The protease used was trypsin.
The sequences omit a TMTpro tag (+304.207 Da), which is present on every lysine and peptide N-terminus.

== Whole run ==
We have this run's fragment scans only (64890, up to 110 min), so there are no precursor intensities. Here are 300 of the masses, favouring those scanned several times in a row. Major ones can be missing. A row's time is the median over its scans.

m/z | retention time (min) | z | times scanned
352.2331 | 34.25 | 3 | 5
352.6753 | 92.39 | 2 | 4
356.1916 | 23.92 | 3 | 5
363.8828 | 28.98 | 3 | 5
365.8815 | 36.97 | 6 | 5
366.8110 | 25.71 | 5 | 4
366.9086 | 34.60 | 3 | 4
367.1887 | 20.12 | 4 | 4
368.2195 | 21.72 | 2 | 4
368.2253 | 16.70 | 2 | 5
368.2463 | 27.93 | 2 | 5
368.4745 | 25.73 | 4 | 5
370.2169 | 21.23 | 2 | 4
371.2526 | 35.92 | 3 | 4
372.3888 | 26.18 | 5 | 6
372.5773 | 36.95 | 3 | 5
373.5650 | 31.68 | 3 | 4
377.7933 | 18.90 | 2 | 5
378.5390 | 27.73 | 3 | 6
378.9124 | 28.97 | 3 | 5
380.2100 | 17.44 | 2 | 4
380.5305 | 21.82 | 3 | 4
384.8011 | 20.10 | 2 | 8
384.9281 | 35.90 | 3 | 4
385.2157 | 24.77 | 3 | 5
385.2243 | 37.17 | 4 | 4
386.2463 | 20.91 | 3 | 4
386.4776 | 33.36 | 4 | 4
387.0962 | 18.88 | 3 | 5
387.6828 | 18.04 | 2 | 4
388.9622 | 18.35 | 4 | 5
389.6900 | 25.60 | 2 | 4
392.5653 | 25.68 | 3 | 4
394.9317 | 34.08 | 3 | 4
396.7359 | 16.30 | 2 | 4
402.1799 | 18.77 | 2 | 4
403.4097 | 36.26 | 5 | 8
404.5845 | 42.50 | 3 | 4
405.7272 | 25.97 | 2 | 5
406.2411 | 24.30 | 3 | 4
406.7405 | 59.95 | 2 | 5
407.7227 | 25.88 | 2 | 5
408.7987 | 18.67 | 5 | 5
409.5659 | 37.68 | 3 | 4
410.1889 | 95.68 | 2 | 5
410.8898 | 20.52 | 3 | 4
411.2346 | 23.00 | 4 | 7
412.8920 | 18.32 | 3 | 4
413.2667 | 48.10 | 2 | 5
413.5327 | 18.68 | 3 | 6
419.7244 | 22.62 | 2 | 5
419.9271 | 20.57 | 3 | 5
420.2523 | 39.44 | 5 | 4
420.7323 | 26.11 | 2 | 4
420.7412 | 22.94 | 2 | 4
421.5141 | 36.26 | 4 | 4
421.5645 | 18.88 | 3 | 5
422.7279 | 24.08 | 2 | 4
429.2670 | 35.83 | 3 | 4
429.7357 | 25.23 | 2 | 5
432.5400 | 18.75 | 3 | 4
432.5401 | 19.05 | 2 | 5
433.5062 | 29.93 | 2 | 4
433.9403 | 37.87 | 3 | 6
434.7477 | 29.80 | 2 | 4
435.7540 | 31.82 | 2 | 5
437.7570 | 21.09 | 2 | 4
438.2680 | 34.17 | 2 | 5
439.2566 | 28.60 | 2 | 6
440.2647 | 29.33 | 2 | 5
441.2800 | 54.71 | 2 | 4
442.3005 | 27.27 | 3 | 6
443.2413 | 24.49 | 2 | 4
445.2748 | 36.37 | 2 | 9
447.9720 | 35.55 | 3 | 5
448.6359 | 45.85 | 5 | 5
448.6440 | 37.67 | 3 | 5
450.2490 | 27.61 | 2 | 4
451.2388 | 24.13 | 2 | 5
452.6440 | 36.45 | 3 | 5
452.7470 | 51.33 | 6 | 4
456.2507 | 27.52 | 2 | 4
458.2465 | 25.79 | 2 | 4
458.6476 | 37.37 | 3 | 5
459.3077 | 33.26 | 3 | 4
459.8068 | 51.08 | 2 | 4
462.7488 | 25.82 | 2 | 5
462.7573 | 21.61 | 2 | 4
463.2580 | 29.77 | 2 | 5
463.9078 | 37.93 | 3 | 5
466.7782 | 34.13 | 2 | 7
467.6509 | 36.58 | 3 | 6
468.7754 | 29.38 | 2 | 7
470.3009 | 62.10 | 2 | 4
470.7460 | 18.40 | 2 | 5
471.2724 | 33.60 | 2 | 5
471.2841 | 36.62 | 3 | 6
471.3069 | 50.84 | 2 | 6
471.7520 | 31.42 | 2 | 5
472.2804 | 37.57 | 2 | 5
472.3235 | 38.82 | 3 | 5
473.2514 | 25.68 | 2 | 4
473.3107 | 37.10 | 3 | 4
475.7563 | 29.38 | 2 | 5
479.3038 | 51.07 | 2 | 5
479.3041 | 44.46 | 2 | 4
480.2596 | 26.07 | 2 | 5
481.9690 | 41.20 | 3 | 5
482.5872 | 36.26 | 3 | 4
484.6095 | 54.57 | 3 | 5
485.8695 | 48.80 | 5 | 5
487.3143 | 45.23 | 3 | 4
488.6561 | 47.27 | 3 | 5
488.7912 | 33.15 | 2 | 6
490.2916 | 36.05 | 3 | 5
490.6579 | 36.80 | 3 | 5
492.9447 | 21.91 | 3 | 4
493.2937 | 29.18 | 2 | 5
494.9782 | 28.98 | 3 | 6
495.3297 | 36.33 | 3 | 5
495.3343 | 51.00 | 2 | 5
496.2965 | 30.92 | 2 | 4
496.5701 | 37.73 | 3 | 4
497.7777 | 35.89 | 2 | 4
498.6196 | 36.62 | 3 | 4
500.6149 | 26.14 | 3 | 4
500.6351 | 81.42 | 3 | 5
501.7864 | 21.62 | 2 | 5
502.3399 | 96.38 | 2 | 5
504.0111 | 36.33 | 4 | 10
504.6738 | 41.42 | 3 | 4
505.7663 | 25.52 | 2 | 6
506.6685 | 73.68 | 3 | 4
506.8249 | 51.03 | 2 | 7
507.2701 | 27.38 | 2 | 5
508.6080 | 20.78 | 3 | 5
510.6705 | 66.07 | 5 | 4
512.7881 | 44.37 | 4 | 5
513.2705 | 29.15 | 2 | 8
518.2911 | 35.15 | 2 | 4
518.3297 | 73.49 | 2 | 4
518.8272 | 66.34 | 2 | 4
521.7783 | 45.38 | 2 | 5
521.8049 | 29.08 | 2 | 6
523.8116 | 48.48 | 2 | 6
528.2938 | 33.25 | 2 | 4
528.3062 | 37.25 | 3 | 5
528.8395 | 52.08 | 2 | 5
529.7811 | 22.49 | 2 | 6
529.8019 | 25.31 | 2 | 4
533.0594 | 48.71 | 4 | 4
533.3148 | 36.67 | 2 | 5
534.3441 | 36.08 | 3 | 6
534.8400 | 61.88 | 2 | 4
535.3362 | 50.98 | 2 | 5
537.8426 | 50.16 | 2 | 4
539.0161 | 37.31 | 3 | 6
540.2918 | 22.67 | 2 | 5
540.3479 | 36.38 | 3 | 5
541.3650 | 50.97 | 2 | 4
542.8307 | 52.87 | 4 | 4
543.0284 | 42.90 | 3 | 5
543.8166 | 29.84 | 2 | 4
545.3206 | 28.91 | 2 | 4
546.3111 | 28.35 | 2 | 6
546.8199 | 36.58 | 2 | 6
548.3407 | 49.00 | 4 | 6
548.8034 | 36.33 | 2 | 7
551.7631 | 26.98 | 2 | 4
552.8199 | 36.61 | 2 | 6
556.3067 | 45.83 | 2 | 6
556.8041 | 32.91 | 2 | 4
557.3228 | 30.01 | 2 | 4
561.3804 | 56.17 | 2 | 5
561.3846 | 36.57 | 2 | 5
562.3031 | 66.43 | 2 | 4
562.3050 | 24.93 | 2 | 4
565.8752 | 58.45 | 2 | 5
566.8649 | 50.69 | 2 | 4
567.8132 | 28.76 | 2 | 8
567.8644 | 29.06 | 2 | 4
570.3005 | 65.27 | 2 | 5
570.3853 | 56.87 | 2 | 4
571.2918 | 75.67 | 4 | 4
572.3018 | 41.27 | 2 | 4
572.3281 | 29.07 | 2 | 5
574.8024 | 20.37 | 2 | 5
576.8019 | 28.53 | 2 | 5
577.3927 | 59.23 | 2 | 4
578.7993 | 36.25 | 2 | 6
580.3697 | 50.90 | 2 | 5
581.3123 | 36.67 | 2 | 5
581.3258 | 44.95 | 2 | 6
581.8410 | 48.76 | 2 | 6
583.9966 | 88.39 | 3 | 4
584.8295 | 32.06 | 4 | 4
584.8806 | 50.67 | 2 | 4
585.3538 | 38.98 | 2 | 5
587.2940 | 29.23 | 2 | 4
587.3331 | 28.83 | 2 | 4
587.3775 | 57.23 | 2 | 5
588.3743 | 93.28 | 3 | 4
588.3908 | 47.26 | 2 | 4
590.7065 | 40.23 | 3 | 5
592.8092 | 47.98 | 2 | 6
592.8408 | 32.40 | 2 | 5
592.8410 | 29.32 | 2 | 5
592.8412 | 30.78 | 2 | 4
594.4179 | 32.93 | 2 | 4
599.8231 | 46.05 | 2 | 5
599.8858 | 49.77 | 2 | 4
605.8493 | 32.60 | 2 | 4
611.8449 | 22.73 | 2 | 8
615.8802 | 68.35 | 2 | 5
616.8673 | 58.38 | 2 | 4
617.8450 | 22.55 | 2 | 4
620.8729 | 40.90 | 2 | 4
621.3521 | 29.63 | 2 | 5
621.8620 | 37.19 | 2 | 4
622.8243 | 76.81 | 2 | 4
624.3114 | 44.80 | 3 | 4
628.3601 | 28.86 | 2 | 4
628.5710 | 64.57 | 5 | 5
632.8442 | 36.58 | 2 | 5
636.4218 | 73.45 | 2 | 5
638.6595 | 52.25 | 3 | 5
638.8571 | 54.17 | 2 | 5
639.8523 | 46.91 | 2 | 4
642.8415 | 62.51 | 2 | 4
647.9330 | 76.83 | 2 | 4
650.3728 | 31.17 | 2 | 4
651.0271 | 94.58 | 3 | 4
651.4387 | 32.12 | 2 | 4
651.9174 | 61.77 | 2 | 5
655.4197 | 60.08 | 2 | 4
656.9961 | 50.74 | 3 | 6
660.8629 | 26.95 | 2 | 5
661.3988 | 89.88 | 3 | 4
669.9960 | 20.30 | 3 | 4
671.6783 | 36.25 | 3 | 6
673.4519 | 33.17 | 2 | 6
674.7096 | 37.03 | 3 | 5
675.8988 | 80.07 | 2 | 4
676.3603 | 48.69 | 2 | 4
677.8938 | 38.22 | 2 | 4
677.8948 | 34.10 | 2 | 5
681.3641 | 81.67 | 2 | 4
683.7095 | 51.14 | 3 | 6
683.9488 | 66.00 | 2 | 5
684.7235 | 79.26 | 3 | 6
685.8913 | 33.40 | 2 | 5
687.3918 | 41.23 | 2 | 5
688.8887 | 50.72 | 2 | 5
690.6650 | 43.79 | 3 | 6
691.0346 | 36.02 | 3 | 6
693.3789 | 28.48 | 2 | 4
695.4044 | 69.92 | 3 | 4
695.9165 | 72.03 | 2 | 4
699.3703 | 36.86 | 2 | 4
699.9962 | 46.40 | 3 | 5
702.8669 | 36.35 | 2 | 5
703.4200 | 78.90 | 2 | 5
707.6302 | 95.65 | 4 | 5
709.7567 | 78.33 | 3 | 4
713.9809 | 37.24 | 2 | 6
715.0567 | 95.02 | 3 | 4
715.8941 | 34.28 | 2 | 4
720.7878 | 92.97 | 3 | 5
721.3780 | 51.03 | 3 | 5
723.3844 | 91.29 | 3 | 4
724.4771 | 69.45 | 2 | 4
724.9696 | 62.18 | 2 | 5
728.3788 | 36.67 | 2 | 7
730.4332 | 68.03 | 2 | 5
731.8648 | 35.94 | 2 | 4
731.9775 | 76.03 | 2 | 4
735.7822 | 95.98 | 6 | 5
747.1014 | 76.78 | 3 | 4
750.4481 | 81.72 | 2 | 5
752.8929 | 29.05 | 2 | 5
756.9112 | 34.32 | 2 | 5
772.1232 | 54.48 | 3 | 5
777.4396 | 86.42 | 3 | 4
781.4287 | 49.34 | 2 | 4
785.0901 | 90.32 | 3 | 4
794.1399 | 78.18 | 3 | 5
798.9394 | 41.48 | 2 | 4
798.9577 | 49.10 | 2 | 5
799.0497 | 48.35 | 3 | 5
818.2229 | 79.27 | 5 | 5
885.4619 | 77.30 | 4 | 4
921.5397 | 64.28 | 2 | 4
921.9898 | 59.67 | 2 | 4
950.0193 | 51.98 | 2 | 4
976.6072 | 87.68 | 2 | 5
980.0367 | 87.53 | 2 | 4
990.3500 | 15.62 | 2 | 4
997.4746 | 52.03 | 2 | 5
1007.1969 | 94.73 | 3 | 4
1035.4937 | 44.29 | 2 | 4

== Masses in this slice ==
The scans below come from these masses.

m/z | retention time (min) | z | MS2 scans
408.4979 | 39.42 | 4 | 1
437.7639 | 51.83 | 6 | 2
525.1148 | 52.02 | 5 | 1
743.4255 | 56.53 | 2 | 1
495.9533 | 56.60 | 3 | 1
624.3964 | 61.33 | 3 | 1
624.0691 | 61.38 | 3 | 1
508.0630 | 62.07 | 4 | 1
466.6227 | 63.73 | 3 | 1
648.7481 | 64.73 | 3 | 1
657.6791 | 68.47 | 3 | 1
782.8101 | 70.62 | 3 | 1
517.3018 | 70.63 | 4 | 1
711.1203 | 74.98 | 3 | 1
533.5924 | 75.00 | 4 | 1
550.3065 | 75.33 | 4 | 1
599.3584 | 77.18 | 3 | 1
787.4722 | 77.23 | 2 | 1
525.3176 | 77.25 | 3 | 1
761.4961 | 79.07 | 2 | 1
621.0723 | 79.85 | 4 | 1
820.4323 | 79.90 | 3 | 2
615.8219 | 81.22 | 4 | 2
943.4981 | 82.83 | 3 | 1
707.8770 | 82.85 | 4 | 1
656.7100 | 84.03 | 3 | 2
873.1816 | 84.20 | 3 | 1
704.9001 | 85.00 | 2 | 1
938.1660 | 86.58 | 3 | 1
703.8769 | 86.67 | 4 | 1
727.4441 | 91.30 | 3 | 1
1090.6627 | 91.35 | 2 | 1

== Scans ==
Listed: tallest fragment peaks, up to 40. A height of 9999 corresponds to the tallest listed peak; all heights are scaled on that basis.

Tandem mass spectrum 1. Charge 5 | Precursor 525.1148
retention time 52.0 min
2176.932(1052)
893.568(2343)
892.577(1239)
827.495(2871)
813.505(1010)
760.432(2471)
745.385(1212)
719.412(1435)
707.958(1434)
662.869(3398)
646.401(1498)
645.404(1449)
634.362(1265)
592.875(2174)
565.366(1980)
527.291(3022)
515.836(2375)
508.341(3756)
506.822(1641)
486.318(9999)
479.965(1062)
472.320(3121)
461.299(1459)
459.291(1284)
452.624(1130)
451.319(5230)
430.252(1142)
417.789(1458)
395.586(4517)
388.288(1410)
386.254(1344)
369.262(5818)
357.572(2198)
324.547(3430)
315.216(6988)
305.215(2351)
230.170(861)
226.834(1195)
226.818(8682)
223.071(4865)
Plausible peptides:
#1 KPHVNIGTIGHVDHGK, probability 0.99
Fragment annotation:
451.319 y1
508.341 y2
645.404 y3
760.432 y4
430.252 y5++
527.291 y7++
634.362 y9++
662.869 y10++
719.412 y11++
369.262 b1++
417.789 b2++
486.318 b3++
324.547 b3+++
357.572 b4+++
592.875 b5++
395.586 b5+++
813.505 b10++
305.215 intact tag

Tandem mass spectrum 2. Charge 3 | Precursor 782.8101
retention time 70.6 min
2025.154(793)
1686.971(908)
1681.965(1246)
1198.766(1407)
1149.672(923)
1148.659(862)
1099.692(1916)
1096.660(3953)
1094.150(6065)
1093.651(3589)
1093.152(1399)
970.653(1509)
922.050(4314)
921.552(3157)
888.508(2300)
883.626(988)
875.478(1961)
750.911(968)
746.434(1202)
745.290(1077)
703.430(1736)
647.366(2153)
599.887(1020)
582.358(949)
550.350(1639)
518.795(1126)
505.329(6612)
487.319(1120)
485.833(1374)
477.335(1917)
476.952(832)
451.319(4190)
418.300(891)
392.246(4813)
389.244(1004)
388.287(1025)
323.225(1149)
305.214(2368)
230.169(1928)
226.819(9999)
Plausible peptides:
#1 SIPTGQFLVESKK, probability 0.99
Fragment annotation:
451.319 y1
883.626 y2
970.653 y3
485.833 y3++
1099.692 y4
550.350 y4++
1198.766 y5
599.887 y5++
921.552 y11++
392.246 b1
505.329 b2
703.430 b4
888.508 b6
1148.659 b8
487.319 b2-H2O
477.335 a2
305.214 intact tag
922.050 y11++ isotope
1149.672 b8 isotope

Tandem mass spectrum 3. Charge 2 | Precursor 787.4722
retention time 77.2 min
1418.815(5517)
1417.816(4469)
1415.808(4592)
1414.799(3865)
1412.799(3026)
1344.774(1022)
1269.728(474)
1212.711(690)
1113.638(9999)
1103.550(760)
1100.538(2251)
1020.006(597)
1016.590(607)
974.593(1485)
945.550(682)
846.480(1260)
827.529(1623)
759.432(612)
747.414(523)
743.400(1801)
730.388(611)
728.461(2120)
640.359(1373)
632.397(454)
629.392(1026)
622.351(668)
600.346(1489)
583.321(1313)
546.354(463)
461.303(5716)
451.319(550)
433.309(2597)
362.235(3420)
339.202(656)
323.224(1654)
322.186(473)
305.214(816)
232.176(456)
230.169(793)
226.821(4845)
Plausible peptides:
#1 GVPAVVFPIQSR, probability 0.99
Fragment annotation:
600.346 y5
747.414 y6
846.480 y7
945.550 y8
1016.590 y9
1113.638 y10
1212.711 y11
362.235 b1
461.303 b2
629.392 b4
728.461 b5
827.529 b6
974.593 b7
583.321 y5-NH3
730.388 y6-NH3
433.309 a2
339.202 int PIQ
305.214 intact tag

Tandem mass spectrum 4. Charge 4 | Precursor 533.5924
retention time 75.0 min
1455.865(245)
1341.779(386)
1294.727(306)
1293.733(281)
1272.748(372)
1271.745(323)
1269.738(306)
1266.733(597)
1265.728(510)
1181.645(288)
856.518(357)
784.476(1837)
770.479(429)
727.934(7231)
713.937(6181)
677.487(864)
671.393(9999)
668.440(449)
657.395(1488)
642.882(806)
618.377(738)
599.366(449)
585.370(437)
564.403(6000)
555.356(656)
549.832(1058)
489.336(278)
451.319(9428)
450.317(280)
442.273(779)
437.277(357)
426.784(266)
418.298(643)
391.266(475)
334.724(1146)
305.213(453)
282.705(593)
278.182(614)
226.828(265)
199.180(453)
Plausible peptides:
#1 IAEVRPQVSGIILK, probability 0.99
Fragment annotation:
451.319 y1
564.403 y2
282.705 y2++
677.487 y3
418.298 b1
489.336 b2
618.377 b3
437.277 b5++
549.832 b7++
599.366 b8++
642.882 b9++
1341.779 b10
671.393 b10++
727.934 b11++
784.476 b12++
856.518 b5-NH3
305.213 intact tag

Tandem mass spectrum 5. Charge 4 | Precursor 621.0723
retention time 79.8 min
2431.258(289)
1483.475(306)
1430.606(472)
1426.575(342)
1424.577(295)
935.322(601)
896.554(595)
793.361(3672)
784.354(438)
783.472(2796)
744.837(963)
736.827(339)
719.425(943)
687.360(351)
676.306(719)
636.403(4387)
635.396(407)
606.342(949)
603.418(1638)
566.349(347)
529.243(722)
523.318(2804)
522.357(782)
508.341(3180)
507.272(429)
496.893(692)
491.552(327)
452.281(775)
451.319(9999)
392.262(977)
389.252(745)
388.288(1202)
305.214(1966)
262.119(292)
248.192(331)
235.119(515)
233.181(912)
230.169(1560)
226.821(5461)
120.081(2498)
Plausible peptides:
#1 FAIFIPHNDNGYDEAK and a sodium ion in place of a proton (+21.982 Da), position not fixed by the fragments, probability 0.90
Fragment annotation:
451.319 y1
522.357 y2
676.306 y9++
744.837 y10++
496.893 y10+++
793.361 y11++
529.243 y11+++
452.281 b1
523.318 b2
636.403 b3
783.472 b4
896.554 b5
784.354 y11-H2O++
235.119 int PH
120.081 imm F
305.214 intact tag

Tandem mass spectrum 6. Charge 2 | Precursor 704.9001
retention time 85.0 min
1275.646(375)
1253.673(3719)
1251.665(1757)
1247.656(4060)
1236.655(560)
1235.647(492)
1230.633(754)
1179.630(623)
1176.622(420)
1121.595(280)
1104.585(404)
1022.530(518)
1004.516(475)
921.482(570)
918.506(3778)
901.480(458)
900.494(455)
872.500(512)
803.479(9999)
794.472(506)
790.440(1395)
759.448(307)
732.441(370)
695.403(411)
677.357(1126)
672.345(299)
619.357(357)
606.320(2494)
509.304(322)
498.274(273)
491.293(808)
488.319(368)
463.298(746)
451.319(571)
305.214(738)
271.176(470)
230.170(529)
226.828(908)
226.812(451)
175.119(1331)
Plausible peptides:
#1 WN(+0.98)AIMTVLR, probability 0.99
Fragment annotation:
175.119 y1
488.319 y4
619.357 y5
732.441 y6
803.479 y7
918.506 y8
491.293 b1
606.320 b2
677.357 b3
790.440 b4
921.482 b5
1022.530 b6
1121.595 b7
271.176 y2-NH3
900.494 y8-H2O
901.480 y8-NH3
1004.516 b6-H2O
463.298 a1
305.214 intact tag

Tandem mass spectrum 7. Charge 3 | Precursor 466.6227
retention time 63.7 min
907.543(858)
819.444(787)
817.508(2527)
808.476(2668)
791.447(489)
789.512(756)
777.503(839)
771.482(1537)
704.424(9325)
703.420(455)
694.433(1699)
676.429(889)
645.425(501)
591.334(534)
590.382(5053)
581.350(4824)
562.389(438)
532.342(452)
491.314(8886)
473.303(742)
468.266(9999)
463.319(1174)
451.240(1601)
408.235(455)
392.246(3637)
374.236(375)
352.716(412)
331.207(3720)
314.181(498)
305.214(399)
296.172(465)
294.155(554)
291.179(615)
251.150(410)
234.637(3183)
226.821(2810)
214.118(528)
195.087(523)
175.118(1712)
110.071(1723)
Plausible peptides:
#1 SVVNLIHGVR, probability 0.99
Fragment annotation:
175.118 y1
331.207 y3
468.266 y4
234.637 y4++
581.350 y5
291.179 y5++
694.433 y6
808.476 y7
907.543 y8
392.246 b1
491.314 b2
590.382 b3
704.424 b4
817.508 b5
314.181 y3-NH3
451.240 y4-NH3
791.447 y7-NH3
473.303 b2-H2O
463.319 a2
562.389 a3
676.429 a4
789.512 a5
195.087 int HG
214.118 int VN
251.150 int IH
294.155 int HGV
110.071 imm H
305.214 intact tag

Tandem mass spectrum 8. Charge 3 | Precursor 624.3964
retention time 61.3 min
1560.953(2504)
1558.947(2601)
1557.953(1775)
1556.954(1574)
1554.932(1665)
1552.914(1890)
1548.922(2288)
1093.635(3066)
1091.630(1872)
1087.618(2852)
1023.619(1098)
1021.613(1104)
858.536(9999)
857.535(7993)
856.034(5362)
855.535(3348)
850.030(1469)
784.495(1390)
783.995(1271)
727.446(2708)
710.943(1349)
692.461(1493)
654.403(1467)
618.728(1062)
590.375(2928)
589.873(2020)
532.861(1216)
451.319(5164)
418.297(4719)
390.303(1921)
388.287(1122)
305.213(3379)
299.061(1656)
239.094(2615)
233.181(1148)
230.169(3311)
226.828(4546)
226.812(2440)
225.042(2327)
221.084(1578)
Plausible peptides:
#1 LN(+0.98)KVDQLK, probability 0.85
#2 something unlisted, probability 0.15
Fragment annotation:
451.319 y1
692.461 y3
727.446 y7++
418.297 b1
532.861 b4++
590.375 b5++
654.403 b6++
710.943 b7++
390.303 a1
618.728 precursor-NH3+++
305.213 intact tag

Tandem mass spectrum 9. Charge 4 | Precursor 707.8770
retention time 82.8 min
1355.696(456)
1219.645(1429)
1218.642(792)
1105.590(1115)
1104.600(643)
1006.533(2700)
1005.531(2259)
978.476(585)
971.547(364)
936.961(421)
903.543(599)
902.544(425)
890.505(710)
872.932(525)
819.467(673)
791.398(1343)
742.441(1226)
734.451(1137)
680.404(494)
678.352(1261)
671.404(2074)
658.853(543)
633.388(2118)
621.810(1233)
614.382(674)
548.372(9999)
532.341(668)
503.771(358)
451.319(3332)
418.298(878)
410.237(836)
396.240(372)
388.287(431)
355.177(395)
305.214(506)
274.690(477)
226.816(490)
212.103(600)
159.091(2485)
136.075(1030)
Plausible peptides:
#1 M(+15.99)LTEFYHLPEYQTLAGYK, probability 0.99
Fragment annotation:
451.319 y1
614.382 y2
671.404 y3
742.441 y4
621.810 b7++
1355.696 b8
678.352 b8++
791.398 b10++
872.932 b11++
936.961 b12++
978.476 b13-H2O++
136.075 imm Y
305.214 intact tag
Another precursor seems to contribute: INTWADVNPAWPK, 3+, precursor 707.40. Ions: b2 532.341, y2 548.372, b3 633.388, y3 734.451, b4 819.467, b5 890.505, y5 902.544, b6 1005.531, b7 1104.600, b8 1218.642

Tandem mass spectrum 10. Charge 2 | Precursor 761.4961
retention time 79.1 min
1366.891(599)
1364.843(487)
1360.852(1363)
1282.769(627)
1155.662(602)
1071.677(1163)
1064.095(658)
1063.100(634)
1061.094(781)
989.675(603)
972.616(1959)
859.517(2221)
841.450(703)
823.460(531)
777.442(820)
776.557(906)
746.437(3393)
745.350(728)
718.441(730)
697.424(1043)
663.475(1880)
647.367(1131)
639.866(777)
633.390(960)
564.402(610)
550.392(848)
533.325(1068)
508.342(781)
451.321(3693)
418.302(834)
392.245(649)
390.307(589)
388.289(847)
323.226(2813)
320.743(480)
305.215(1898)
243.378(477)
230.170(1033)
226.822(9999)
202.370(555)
Plausible peptides:
#1 LDNVILVK, probability 0.99
Fragment annotation:
451.321 y1
550.392 y2
663.475 y3
776.557 y4
989.675 y6
418.302 b1
533.325 b2
647.367 b3
746.437 b4
859.517 b5
972.616 b6
1071.677 b7
390.307 a1
718.441 a4
305.215 intact tag

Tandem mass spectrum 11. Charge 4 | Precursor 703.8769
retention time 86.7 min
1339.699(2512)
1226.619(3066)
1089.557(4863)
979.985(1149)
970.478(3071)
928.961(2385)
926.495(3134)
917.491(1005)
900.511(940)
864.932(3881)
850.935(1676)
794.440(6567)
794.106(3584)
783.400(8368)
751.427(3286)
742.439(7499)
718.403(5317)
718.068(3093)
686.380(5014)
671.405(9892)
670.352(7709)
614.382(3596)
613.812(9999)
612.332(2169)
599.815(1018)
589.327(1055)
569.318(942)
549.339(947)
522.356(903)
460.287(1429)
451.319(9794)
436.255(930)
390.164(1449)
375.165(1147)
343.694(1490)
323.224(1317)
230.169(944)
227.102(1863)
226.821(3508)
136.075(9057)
Relative to scan 9, the neutral mass is about 16.00 Da lighter. Shared peaks include that scan's y1, y2, y3 and y4. Moved by the same mass, divided by the ion's charge: scan 9's b7++ to 613.812, b8 to 1339.699, b8++ to 670.352, b10++ to 783.400, b11++ to 864.932.
Plausible peptides:
#1 MLTEFYHLPEYQTLAGYK, probability 0.99
Fragment annotation:
451.319 y1
614.382 y2
671.405 y3
742.439 y4
436.255 b1
549.339 b2
926.495 b5
1089.557 b6
1226.619 b7
613.812 b7++
1339.699 b8
670.352 b8++
783.400 b10++
864.932 b11++
928.961 b12++
970.478 b13-H2O++
227.102 int PE
390.164 int PEY
136.075 imm Y

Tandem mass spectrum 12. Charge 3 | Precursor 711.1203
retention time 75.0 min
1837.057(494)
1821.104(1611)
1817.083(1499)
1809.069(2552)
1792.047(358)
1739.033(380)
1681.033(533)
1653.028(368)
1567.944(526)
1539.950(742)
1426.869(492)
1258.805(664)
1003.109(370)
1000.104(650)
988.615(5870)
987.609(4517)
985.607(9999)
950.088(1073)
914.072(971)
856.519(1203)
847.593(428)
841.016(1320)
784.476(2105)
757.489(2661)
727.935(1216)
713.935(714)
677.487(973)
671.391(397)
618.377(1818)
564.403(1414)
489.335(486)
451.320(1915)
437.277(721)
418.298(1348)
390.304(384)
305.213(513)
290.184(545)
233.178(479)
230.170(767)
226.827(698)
The same neutral mass as scan 4, at another charge and at about the same time. Shared peaks include scan 4's b3, b5++, b10++, b11++, b12++, y1, y2 and y3.
Plausible peptides:
#1 IAEVRPQVSGIILK, probability 0.99
Fragment annotation:
451.320 y1
564.403 y2
677.487 y3
847.593 y5
1258.805 y9
757.489 y11++
418.298 b1
489.335 b2
618.377 b3
437.277 b5++
671.391 b10++
727.935 b11++
1567.944 b12
784.476 b12++
1681.033 b13
841.016 b13++
856.519 b5-NH3
390.304 a1
1539.950 a12
1653.028 a13
305.213 intact tag

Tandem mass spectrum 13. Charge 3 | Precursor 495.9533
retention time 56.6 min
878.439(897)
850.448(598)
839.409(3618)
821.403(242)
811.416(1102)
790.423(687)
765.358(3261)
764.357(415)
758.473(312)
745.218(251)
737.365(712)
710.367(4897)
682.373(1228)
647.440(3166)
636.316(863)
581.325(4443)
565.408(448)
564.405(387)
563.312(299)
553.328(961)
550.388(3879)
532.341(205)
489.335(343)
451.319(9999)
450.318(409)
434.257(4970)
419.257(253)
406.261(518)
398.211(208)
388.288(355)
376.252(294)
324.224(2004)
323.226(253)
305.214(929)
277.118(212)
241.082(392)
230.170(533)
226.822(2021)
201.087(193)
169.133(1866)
Plausible peptides:
#1 EFEEPVK, probability 0.99
Fragment annotation:
451.319 y1
550.388 y2
647.440 y3
324.224 y3++
434.257 b1
581.325 b2
710.367 b3
839.409 b4
758.473 y4-H2O
563.312 b2-H2O
821.403 b4-H2O
406.261 a1
553.328 a2
682.373 a3
811.416 a4
277.118 int FE
305.214 intact tag

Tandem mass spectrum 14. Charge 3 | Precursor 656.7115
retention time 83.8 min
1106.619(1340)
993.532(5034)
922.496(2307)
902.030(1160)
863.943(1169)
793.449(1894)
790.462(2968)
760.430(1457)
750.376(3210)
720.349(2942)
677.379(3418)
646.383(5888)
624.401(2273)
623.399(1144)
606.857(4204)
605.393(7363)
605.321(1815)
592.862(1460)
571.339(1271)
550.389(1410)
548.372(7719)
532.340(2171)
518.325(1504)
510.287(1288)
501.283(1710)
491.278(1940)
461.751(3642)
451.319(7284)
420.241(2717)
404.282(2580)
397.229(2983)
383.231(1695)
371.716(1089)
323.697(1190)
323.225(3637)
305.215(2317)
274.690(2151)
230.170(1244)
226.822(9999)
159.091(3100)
Plausible peptides:
#1 VQNFEALAWGPK, probability 0.99
Fragment annotation:
451.319 y1
548.372 y2
274.690 y2++
605.393 y3
404.282 b1
532.340 b2
646.383 b3
793.449 b4
922.496 b5
993.532 b6
1106.619 b7
159.091 imm W
305.215 intact tag

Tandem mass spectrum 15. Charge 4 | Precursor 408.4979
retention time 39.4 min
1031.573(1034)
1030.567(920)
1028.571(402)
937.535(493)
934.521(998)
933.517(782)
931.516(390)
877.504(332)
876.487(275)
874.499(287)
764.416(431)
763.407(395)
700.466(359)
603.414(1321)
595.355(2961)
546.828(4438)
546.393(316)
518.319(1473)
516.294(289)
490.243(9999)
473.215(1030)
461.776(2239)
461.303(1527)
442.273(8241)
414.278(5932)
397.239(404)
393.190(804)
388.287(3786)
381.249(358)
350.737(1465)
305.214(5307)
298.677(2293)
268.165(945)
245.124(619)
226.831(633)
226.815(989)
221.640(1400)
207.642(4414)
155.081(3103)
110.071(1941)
Plausible peptides:
#1 HPGLKPMSR, probability 0.99
Fragment annotation:
393.190 y3
490.243 y4
461.776 y5++
518.319 y6++
546.828 y7++
595.355 y8++
397.239 y8+++
442.273 b1
221.640 b1++
298.677 b3++
381.249 b5+++
245.124 y2-NH3
473.215 y4-NH3
414.278 a1
155.081 int PG
268.165 int PGL
546.393 int LK
603.414 int GLK
700.466 int PGLK
110.071 imm H
305.214 intact tag

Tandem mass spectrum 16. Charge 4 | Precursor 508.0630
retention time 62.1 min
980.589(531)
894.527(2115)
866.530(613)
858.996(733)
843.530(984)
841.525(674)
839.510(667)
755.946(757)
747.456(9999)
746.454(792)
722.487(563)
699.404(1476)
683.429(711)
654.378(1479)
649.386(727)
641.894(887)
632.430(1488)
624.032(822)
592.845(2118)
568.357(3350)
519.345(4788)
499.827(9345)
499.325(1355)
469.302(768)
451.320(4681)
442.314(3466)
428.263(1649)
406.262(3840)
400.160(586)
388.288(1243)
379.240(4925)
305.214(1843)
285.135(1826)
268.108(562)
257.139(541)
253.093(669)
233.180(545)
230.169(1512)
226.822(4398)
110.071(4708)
Plausible peptides:
#1 TILDFHDKK, probability 0.99
Fragment annotation:
451.320 y1
442.314 y2++
499.827 y3++
568.357 y4++
379.240 y4+++
641.894 y5++
428.263 y5+++
699.404 y6++
755.946 y7++
406.262 b1
519.345 b2
632.430 b3
747.456 b4
894.527 b5
866.530 a5
253.093 int HD
257.139 int FH-CO
285.135 int FH
400.160 int DFH
110.071 imm H
305.214 intact tag

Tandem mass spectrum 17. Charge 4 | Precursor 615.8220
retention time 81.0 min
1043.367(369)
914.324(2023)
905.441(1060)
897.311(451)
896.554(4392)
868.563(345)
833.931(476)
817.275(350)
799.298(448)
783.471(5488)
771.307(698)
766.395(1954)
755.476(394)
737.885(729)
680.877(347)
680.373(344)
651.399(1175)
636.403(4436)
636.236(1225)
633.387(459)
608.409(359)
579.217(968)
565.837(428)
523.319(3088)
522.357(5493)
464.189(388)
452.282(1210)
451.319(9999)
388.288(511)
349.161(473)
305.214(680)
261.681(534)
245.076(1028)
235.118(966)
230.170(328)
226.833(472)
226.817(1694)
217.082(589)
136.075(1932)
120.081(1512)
Against scan 5, the neutral mass is about 21.00 Da lighter. Shared peaks include that scan's b1, b2, b3, b4, b5, y1 and y2.
Plausible peptides:
#1 FAIFIPHNDN(+0.98)GYDEAK, probability 0.95
Fragment annotation:
451.319 y1
522.357 y2
261.681 y2++
651.399 y3
452.282 b1
523.319 b2
636.403 b3
783.471 b4
896.554 b5
565.837 b7++
680.373 b9++
737.885 b10++
766.395 b11++
905.441 b13++
633.387 y3-H2O
608.409 a3
755.476 a4
868.563 a5
217.082 int DE-CO
235.118 int PH
245.076 int DE
349.161 int PHN
464.189 int PHND
579.217 int PHNDN(+0.98)
636.236 int PHNDN(+0.98)G
120.081 imm F
136.075 imm Y
305.214 intact tag
680.877 b9++ isotope

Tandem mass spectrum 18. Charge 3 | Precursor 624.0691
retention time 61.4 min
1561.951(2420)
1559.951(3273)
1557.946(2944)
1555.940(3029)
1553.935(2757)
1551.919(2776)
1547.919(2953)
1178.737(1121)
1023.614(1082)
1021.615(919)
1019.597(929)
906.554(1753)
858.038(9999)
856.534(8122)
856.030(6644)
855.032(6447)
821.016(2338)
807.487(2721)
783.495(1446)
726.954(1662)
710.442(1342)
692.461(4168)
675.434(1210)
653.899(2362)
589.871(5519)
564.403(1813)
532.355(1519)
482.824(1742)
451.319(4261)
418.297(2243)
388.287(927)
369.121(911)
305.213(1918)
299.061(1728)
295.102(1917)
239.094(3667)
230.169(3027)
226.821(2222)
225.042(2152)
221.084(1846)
Compared with scan 8, this peptide measures about 0.98 Da lighter. The peaks in common include scan 8's b1, y1 and y3. Moved by the same mass, divided by the ion's charge: that scan's b5++ to 589.871, b6++ to 653.899, b7++ to 710.442, y7++ to 726.954.
Plausible peptides:
#1 LNKVDQLK, probability 0.99
Fragment annotation:
451.319 y1
564.403 y2
692.461 y3
807.487 y4
906.554 y5
726.954 y7++
418.297 b1
482.824 b3++
532.355 b4++
1178.737 b5
589.871 b5++
653.899 b6++
710.442 b7++
675.434 y3-NH3
305.213 intact tag

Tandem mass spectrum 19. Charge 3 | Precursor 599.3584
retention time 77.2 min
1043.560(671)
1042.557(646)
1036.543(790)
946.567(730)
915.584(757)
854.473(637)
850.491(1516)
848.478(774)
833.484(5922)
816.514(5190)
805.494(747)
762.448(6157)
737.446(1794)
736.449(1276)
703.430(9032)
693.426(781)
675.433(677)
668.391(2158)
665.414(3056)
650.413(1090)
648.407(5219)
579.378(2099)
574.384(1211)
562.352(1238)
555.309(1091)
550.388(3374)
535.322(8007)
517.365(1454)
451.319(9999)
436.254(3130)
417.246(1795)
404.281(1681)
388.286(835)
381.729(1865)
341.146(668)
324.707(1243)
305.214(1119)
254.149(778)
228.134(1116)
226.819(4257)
Plausible peptides:
#1 MVINALNAN(+0.98)VK, probability 0.99
Fragment annotation:
451.319 y1
550.388 y2
665.414 y3
736.449 y4
850.491 y5
436.254 b1
535.322 b2
648.407 b3
762.448 b4
833.484 b5
946.567 b6
805.494 a5
228.134 int IN
305.214 intact tag

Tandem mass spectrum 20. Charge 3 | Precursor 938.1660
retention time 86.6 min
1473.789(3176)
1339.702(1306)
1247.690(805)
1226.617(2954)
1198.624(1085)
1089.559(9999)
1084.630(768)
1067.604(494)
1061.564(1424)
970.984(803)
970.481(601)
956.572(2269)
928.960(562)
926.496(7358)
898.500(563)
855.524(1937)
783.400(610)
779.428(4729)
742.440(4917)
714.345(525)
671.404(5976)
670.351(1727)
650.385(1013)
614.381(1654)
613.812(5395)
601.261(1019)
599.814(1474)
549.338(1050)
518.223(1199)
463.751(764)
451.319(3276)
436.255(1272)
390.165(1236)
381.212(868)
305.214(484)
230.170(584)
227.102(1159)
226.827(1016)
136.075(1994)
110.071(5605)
The same neutral mass as scan 11, at another charge and at about the same time. Shared peaks include that scan's b8, b8++, b10++, b12++, y1, y2, y3 and y4.
Plausible peptides:
#1 MLTEFYHLPEYQTLAGYK, probability 0.99
Fragment annotation:
451.319 y1
614.381 y2
671.404 y3
742.440 y4
855.524 y5
956.572 y6
1084.630 y7
1247.690 y8
1473.789 y10
436.255 b1
549.338 b2
650.385 b3
779.428 b4
926.496 b5
1089.559 b6
1226.617 b7
613.812 b7++
1339.702 b8
670.351 b8++
783.400 b10++
928.960 b12++
1067.604 y7-NH3
970.481 b13-H2O++
898.500 a5
1061.564 a6
1198.624 a7
227.102 int PE
390.165 int PEY
518.223 int PEYQ
110.071 imm H
136.075 imm Y
305.214 intact tag
970.984 b13-H2O++ isotope

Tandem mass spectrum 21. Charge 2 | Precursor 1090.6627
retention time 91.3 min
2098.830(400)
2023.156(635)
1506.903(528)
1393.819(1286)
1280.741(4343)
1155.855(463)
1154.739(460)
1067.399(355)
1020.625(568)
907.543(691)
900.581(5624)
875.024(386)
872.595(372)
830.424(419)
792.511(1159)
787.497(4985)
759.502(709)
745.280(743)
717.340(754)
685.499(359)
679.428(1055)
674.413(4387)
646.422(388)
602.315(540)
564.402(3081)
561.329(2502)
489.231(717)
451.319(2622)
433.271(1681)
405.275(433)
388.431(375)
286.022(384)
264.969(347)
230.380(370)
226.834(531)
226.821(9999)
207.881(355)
Plausible peptides:
#1 QQLILPYLDIDIK, probability 0.99
Fragment annotation:
451.319 y1
564.402 y2
679.428 y3
792.511 y4
907.543 y5
1020.625 y6
1280.741 y8
1393.819 y9
1506.903 y10
433.271 b1
561.329 b2
674.413 b3
787.497 b4
900.581 b5
405.275 a1
646.422 a3
759.502 a4
489.231 int PYLD
602.315 int PYLDI
717.340 int PYLDID

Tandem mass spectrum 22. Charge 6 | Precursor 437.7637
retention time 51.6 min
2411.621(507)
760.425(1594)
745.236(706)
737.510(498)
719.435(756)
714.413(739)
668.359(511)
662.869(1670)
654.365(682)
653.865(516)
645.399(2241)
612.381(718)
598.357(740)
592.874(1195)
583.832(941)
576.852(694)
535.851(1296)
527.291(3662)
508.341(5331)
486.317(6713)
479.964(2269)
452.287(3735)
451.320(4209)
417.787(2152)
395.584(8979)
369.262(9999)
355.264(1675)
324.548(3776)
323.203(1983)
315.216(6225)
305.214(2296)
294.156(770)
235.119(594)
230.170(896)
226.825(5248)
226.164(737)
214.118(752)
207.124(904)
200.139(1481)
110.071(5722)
Same neutral mass as scan 1, at another charge and at about the same time. Shared peaks include scan 1's b5++, b5+++, y1, y2, y3, y4, y7++ and y10++.
Plausible peptides:
#1 KPHVNIGTIGHVDHGK, probability 0.99
Fragment annotation:
451.320 y1
226.164 y1++
508.341 y2
645.399 y3
323.203 y3++
760.425 y4
527.291 y7++
583.832 y8++
662.869 y10++
737.510 b1
369.262 b1++
417.787 b2++
486.317 b3++
324.548 b3+++
535.851 b4++
592.874 b5++
395.584 b5+++
452.287 b7+++
653.865 y10-H2O++
207.124 int PH-CO
214.118 int VN
235.119 int PH
294.156 int GHV
110.071 imm H
305.214 intact tag
654.365 y10-H2O++ isotope

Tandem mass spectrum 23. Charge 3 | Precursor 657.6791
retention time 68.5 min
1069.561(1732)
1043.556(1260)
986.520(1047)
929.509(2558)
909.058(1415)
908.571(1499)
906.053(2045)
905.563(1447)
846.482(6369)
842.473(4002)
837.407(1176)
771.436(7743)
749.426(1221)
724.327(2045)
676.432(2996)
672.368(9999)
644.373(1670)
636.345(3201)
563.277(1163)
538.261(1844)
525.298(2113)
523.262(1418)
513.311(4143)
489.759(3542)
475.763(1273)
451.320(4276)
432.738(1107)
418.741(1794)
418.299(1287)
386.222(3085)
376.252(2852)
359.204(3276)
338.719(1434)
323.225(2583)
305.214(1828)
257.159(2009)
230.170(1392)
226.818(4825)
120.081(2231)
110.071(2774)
Plausible peptides:
#1 AHFGFNM(+15.99)PILYNAR, probability 0.99
Fragment annotation:
523.262 y4
636.345 y5
749.426 y6
846.482 y7
376.252 b1
513.311 b2
257.159 b2++
359.204 b4++
432.738 b5++
489.759 b6++
563.277 b7++
672.368 int PILYNA
110.071 imm H
120.081 imm F
305.214 intact tag

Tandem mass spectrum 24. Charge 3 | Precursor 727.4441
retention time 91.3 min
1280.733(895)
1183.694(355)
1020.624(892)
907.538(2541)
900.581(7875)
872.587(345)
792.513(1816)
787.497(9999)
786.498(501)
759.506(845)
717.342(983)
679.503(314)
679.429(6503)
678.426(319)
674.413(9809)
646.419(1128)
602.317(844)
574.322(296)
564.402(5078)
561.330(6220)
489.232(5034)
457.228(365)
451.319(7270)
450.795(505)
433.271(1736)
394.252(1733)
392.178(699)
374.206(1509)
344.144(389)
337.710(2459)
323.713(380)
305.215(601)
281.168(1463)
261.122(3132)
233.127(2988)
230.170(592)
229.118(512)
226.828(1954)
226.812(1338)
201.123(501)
Same neutral mass as scan 21, at another charge and at about the same time. The peaks in common include that scan's b5, y1, y2, y3, y4, y5, y6 and y8.
Plausible peptides:
#1 QQLILPYLDIDIK, probability 0.99
Fragment annotation:
451.319 y1
564.402 y2
679.429 y3
792.513 y4
907.538 y5
1020.624 y6
1183.694 y7
1280.733 y8
433.271 b1
561.330 b2
674.413 b3
787.497 b4
900.581 b5
646.419 a3
759.506 a4
872.587 a5
201.123 int LD-CO
229.118 int LD
233.127 int PY-CO
261.122 int PY
344.144 int DID
374.206 int LPY
392.178 int YLD
457.228 int LDID
489.232 int PYLD
602.317 int PYLDI
717.342 int PYLDID
305.215 intact tag

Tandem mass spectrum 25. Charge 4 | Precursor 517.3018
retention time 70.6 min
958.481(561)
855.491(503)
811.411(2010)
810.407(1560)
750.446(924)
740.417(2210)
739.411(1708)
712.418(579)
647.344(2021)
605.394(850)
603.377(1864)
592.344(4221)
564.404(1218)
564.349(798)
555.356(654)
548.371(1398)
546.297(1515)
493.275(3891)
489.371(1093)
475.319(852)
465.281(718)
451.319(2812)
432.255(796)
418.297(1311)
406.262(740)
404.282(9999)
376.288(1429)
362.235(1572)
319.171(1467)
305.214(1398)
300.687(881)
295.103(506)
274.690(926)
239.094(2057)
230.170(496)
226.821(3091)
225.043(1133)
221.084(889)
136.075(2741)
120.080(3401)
Plausible peptides:
#1 GLQFPTAQSNLGPK, probability 0.99
Fragment annotation:
451.319 y1
548.371 y2
274.690 y2++
605.394 y3
362.235 b1
475.319 b2
603.377 b3
750.446 b4
120.080 imm F
305.214 intact tag
Another precursor seems to contribute: GMVFYTNLGSR, 3+, precursor 516.94. Ions: y3 319.171, y4 432.255, b2 493.275, y5 546.297, b3 592.344, y6 647.344, b4 739.411, y7 810.407

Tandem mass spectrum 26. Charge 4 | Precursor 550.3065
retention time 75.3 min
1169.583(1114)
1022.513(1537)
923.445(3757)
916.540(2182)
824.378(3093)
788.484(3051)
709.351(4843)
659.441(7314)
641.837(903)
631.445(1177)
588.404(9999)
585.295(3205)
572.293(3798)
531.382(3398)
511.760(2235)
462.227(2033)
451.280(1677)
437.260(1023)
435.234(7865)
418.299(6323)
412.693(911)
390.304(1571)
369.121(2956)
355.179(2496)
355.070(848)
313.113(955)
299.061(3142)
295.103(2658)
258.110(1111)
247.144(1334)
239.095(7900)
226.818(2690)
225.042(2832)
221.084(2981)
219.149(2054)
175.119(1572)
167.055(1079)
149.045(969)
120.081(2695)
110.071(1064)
Plausible peptides:
#1 LLGAEQIFVVDHHPYR, probability 0.99
Fragment annotation:
175.119 y1
435.234 y3
572.293 y4
709.351 y5
355.179 y5++
824.378 y6
412.693 y6++
923.445 y7
462.227 y7++
1022.513 y8
511.760 y8++
1169.583 y9
585.295 y9++
641.837 y10++
418.299 b1
531.382 b2
588.404 b3
659.441 b4
788.484 b5
916.540 b6
390.304 a1
631.445 a4
219.149 int FV-CO
247.144 int FV
258.110 int EQ
110.071 imm H
120.081 imm F

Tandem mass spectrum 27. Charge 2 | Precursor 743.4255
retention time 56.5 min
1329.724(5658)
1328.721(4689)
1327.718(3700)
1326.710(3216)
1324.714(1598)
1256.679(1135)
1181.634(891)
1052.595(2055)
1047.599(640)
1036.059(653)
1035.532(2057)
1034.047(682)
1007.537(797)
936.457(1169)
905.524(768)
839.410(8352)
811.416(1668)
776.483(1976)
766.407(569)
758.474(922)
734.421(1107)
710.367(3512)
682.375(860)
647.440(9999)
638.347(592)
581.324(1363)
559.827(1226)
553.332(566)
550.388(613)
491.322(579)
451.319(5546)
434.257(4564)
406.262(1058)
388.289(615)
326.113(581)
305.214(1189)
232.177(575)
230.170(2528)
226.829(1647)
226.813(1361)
The same neutral mass as scan 13, at another charge and at about the same time. Shared peaks include that scan's b1, b2, b3, b4, y1, y2 and y3.
Plausible peptides:
#1 EFEEPVK, probability 0.99
Fragment annotation:
451.319 y1
550.388 y2
647.440 y3
776.483 y4
905.524 y5
1052.595 y6
434.257 b1
581.324 b2
710.367 b3
839.410 b4
936.457 b5
1035.532 b6
758.474 y4-H2O
406.262 a1
553.332 a2
682.375 a3
811.416 a4
1007.537 a6
734.421 precursor-H2O++
305.214 intact tag

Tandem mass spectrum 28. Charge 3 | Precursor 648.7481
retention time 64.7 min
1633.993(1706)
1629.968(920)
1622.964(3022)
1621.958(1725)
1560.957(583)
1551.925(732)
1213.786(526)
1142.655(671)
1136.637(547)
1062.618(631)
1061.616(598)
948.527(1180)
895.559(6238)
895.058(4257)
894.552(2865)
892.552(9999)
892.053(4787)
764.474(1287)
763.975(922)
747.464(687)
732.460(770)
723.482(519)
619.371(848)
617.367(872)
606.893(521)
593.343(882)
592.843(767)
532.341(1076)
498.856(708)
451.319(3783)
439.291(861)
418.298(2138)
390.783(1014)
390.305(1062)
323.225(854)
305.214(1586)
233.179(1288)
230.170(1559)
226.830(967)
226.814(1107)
Plausible peptides:
#1 INSLSEIKK, probability 0.99
Fragment annotation:
451.319 y1
498.856 y3++
606.893 y5++
763.975 y8++
418.298 b1
532.341 b2
619.371 b3
732.460 b4
948.527 b6
1061.616 b7
747.464 b8++
390.305 a1
305.214 intact tag
764.474 y8++ isotope
1062.618 b7 isotope

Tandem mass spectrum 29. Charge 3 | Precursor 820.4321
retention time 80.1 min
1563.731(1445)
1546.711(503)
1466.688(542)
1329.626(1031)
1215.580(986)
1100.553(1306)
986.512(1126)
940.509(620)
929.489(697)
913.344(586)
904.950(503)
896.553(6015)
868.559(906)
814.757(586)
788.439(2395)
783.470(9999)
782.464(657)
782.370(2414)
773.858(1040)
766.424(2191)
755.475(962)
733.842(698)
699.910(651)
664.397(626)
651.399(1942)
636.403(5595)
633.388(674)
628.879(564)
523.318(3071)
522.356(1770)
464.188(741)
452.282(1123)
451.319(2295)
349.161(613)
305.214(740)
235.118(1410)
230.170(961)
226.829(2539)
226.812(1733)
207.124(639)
Compared with scan 17, the neutral mass is about 0.98 Da lighter. Shared peaks include scan 17's b1, b2, b3, b4, b5, y1, y2 and y3. Shifted by that mass, divided by the ion's charge: that scan's b13++ to 904.950.
Plausible peptides:
#1 FAIFIPHNDNGYDEAK, probability 0.99
Fragment annotation:
451.319 y1
522.356 y2
651.399 y3
766.424 y4
929.489 y5
986.512 y6
1100.553 y7
1215.580 y8
1329.626 y9
1466.688 y10
733.842 y10++
1563.731 y11
782.370 y11++
452.282 b1
523.318 b2
636.403 b3
783.470 b4
896.553 b5
904.950 b13++
633.388 y3-H2O
1546.711 y11-NH3
773.858 y11-NH3++
755.475 a4
868.559 a5
814.757 precursor-NH3+++
207.124 int PH-CO
235.118 int PH
349.161 int PHN
464.188 int PHND
305.214 intact tag

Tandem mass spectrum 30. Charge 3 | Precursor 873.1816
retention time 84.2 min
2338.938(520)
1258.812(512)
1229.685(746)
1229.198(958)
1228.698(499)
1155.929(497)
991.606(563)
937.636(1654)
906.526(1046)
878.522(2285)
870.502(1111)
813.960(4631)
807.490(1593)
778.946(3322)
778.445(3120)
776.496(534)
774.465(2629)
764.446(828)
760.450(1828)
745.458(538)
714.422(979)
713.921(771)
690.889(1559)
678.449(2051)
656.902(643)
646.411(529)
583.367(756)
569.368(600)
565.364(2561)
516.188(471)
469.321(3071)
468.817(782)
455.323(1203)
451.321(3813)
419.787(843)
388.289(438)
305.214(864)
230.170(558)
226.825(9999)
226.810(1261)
Plausible peptides:
#1 KTVPMFNEALAELNK, probability 0.99
Fragment annotation:
451.321 y1
565.364 y2
678.449 y3
807.490 y4
878.522 y5
991.606 y6
419.787 b2++
937.636 b3
469.321 b3++
583.367 b5++
656.902 b6++
713.921 b7++
778.445 b8++
813.960 b9++
870.502 b10++
305.214 intact tag
714.422 b7++ isotope
778.946 b8++ isotope

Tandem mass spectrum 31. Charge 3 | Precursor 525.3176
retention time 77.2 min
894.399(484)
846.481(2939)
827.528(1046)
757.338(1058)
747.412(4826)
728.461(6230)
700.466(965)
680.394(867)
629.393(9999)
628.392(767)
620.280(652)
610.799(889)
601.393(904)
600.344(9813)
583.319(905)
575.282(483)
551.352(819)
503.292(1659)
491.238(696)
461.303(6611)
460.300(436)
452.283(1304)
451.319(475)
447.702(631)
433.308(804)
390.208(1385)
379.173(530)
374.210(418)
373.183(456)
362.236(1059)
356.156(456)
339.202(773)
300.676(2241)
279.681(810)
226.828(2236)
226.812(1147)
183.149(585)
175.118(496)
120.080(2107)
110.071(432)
The same neutral mass as scan 3, at another charge and at about the same time. Recurring here: scan 3's b1, b2, b4, b5, b6, y5, y6 and y7.
Plausible peptides:
#1 GVPAVVFPIQSR, probability 0.99
Fragment annotation:
175.118 y1
390.208 y3
503.292 y4
600.344 y5
300.676 y5++
747.412 y6
374.210 y6++
846.481 y7
362.236 b1
461.303 b2
629.393 b4
728.461 b5
827.528 b6
373.183 y3-NH3
583.319 y5-NH3
433.308 a2
601.393 a4
700.466 a5
339.202 int PIQ
120.080 imm F
Another precursor seems to contribute: FVETVAALAHHEGMGAR, 4+, precursor 525.78. Ions: y5 491.238, b2 551.352, y6 620.280, b3 680.394, y7 757.338, y8 894.399

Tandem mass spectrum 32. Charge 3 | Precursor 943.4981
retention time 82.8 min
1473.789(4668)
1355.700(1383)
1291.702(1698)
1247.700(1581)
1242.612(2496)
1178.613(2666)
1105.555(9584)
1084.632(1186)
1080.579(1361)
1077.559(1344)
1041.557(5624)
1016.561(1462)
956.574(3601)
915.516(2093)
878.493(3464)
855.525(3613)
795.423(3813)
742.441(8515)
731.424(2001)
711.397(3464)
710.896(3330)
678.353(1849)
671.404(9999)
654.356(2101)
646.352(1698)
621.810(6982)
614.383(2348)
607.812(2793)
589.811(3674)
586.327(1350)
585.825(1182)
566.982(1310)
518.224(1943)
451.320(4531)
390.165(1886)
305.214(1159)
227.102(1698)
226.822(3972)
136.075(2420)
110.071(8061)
Same neutral mass as scan 9, at another charge and at about the same time. Recurring here: scan 9's b7++, b8, b8++, y1, y2, y3 and y4.
Plausible peptides:
#1 M(+15.99)LTEFYHLPEYQTLAGYK, probability 0.99
Fragment annotation:
451.320 y1
614.383 y2
671.404 y3
742.441 y4
855.525 y5
956.574 y6
1084.632 y7
1247.700 y8
1473.789 y10
795.423 b4
1105.555 b6
1242.612 b7
621.810 b7++
1355.700 b8
678.353 b8++
731.424 b4-CH4SO
878.493 b5-CH4SO
1041.557 b6-CH4SO
1178.613 b7-CH4SO
1291.702 b8-CH4SO
1077.559 a6
227.102 int PE
390.165 int PEY
518.224 int PEYQ
110.071 imm H
136.075 imm Y
305.214 intact tag

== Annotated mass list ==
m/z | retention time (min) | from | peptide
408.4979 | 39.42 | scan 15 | HPGLKPMSR
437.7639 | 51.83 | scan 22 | KPHVNIGTIGHVDHGK
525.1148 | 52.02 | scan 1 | KPHVNIGTIGHVDHGK
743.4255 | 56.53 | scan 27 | EFEEPVK
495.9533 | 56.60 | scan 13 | EFEEPVK
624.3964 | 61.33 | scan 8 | LN(+0.98)KVDQLK
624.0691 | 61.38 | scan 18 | LNKVDQLK
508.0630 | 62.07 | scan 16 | TILDFHDKK
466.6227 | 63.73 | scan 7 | SVVNLIHGVR
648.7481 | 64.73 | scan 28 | INSLSEIKK
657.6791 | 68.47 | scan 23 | AHFGFNM(+15.99)PILYNAR
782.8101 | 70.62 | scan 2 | SIPTGQFLVESKK
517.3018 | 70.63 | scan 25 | GLQFPTAQSNLGPK
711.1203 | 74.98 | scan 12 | IAEVRPQVSGIILK
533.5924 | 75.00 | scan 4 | IAEVRPQVSGIILK
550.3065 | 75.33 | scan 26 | LLGAEQIFVVDHHPYR
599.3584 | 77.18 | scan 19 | MVINALNAN(+0.98)VK
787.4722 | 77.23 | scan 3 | GVPAVVFPIQSR
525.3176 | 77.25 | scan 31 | GVPAVVFPIQSR
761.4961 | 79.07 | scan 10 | LDNVILVK
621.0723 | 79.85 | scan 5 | FAIFIPHNDNGYDEAK + a sodium ion in place of a proton (+21.982 Da) (site open)
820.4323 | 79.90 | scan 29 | FAIFIPHNDNGYDEAK
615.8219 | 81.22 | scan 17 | FAIFIPHNDN(+0.98)GYDEAK
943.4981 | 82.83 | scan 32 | M(+15.99)LTEFYHLPEYQTLAGYK
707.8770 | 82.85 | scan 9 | M(+15.99)LTEFYHLPEYQTLAGYK
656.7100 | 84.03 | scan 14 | VQNFEALAWGPK
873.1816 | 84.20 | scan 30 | KTVPMFNEALAELNK
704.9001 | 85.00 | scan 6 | WN(+0.98)AIMTVLR
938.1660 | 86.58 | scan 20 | MLTEFYHLPEYQTLAGYK
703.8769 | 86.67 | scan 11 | MLTEFYHLPEYQTLAGYK
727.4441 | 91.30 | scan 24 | QQLILPYLDIDIK
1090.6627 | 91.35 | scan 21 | QQLILPYLDIDIK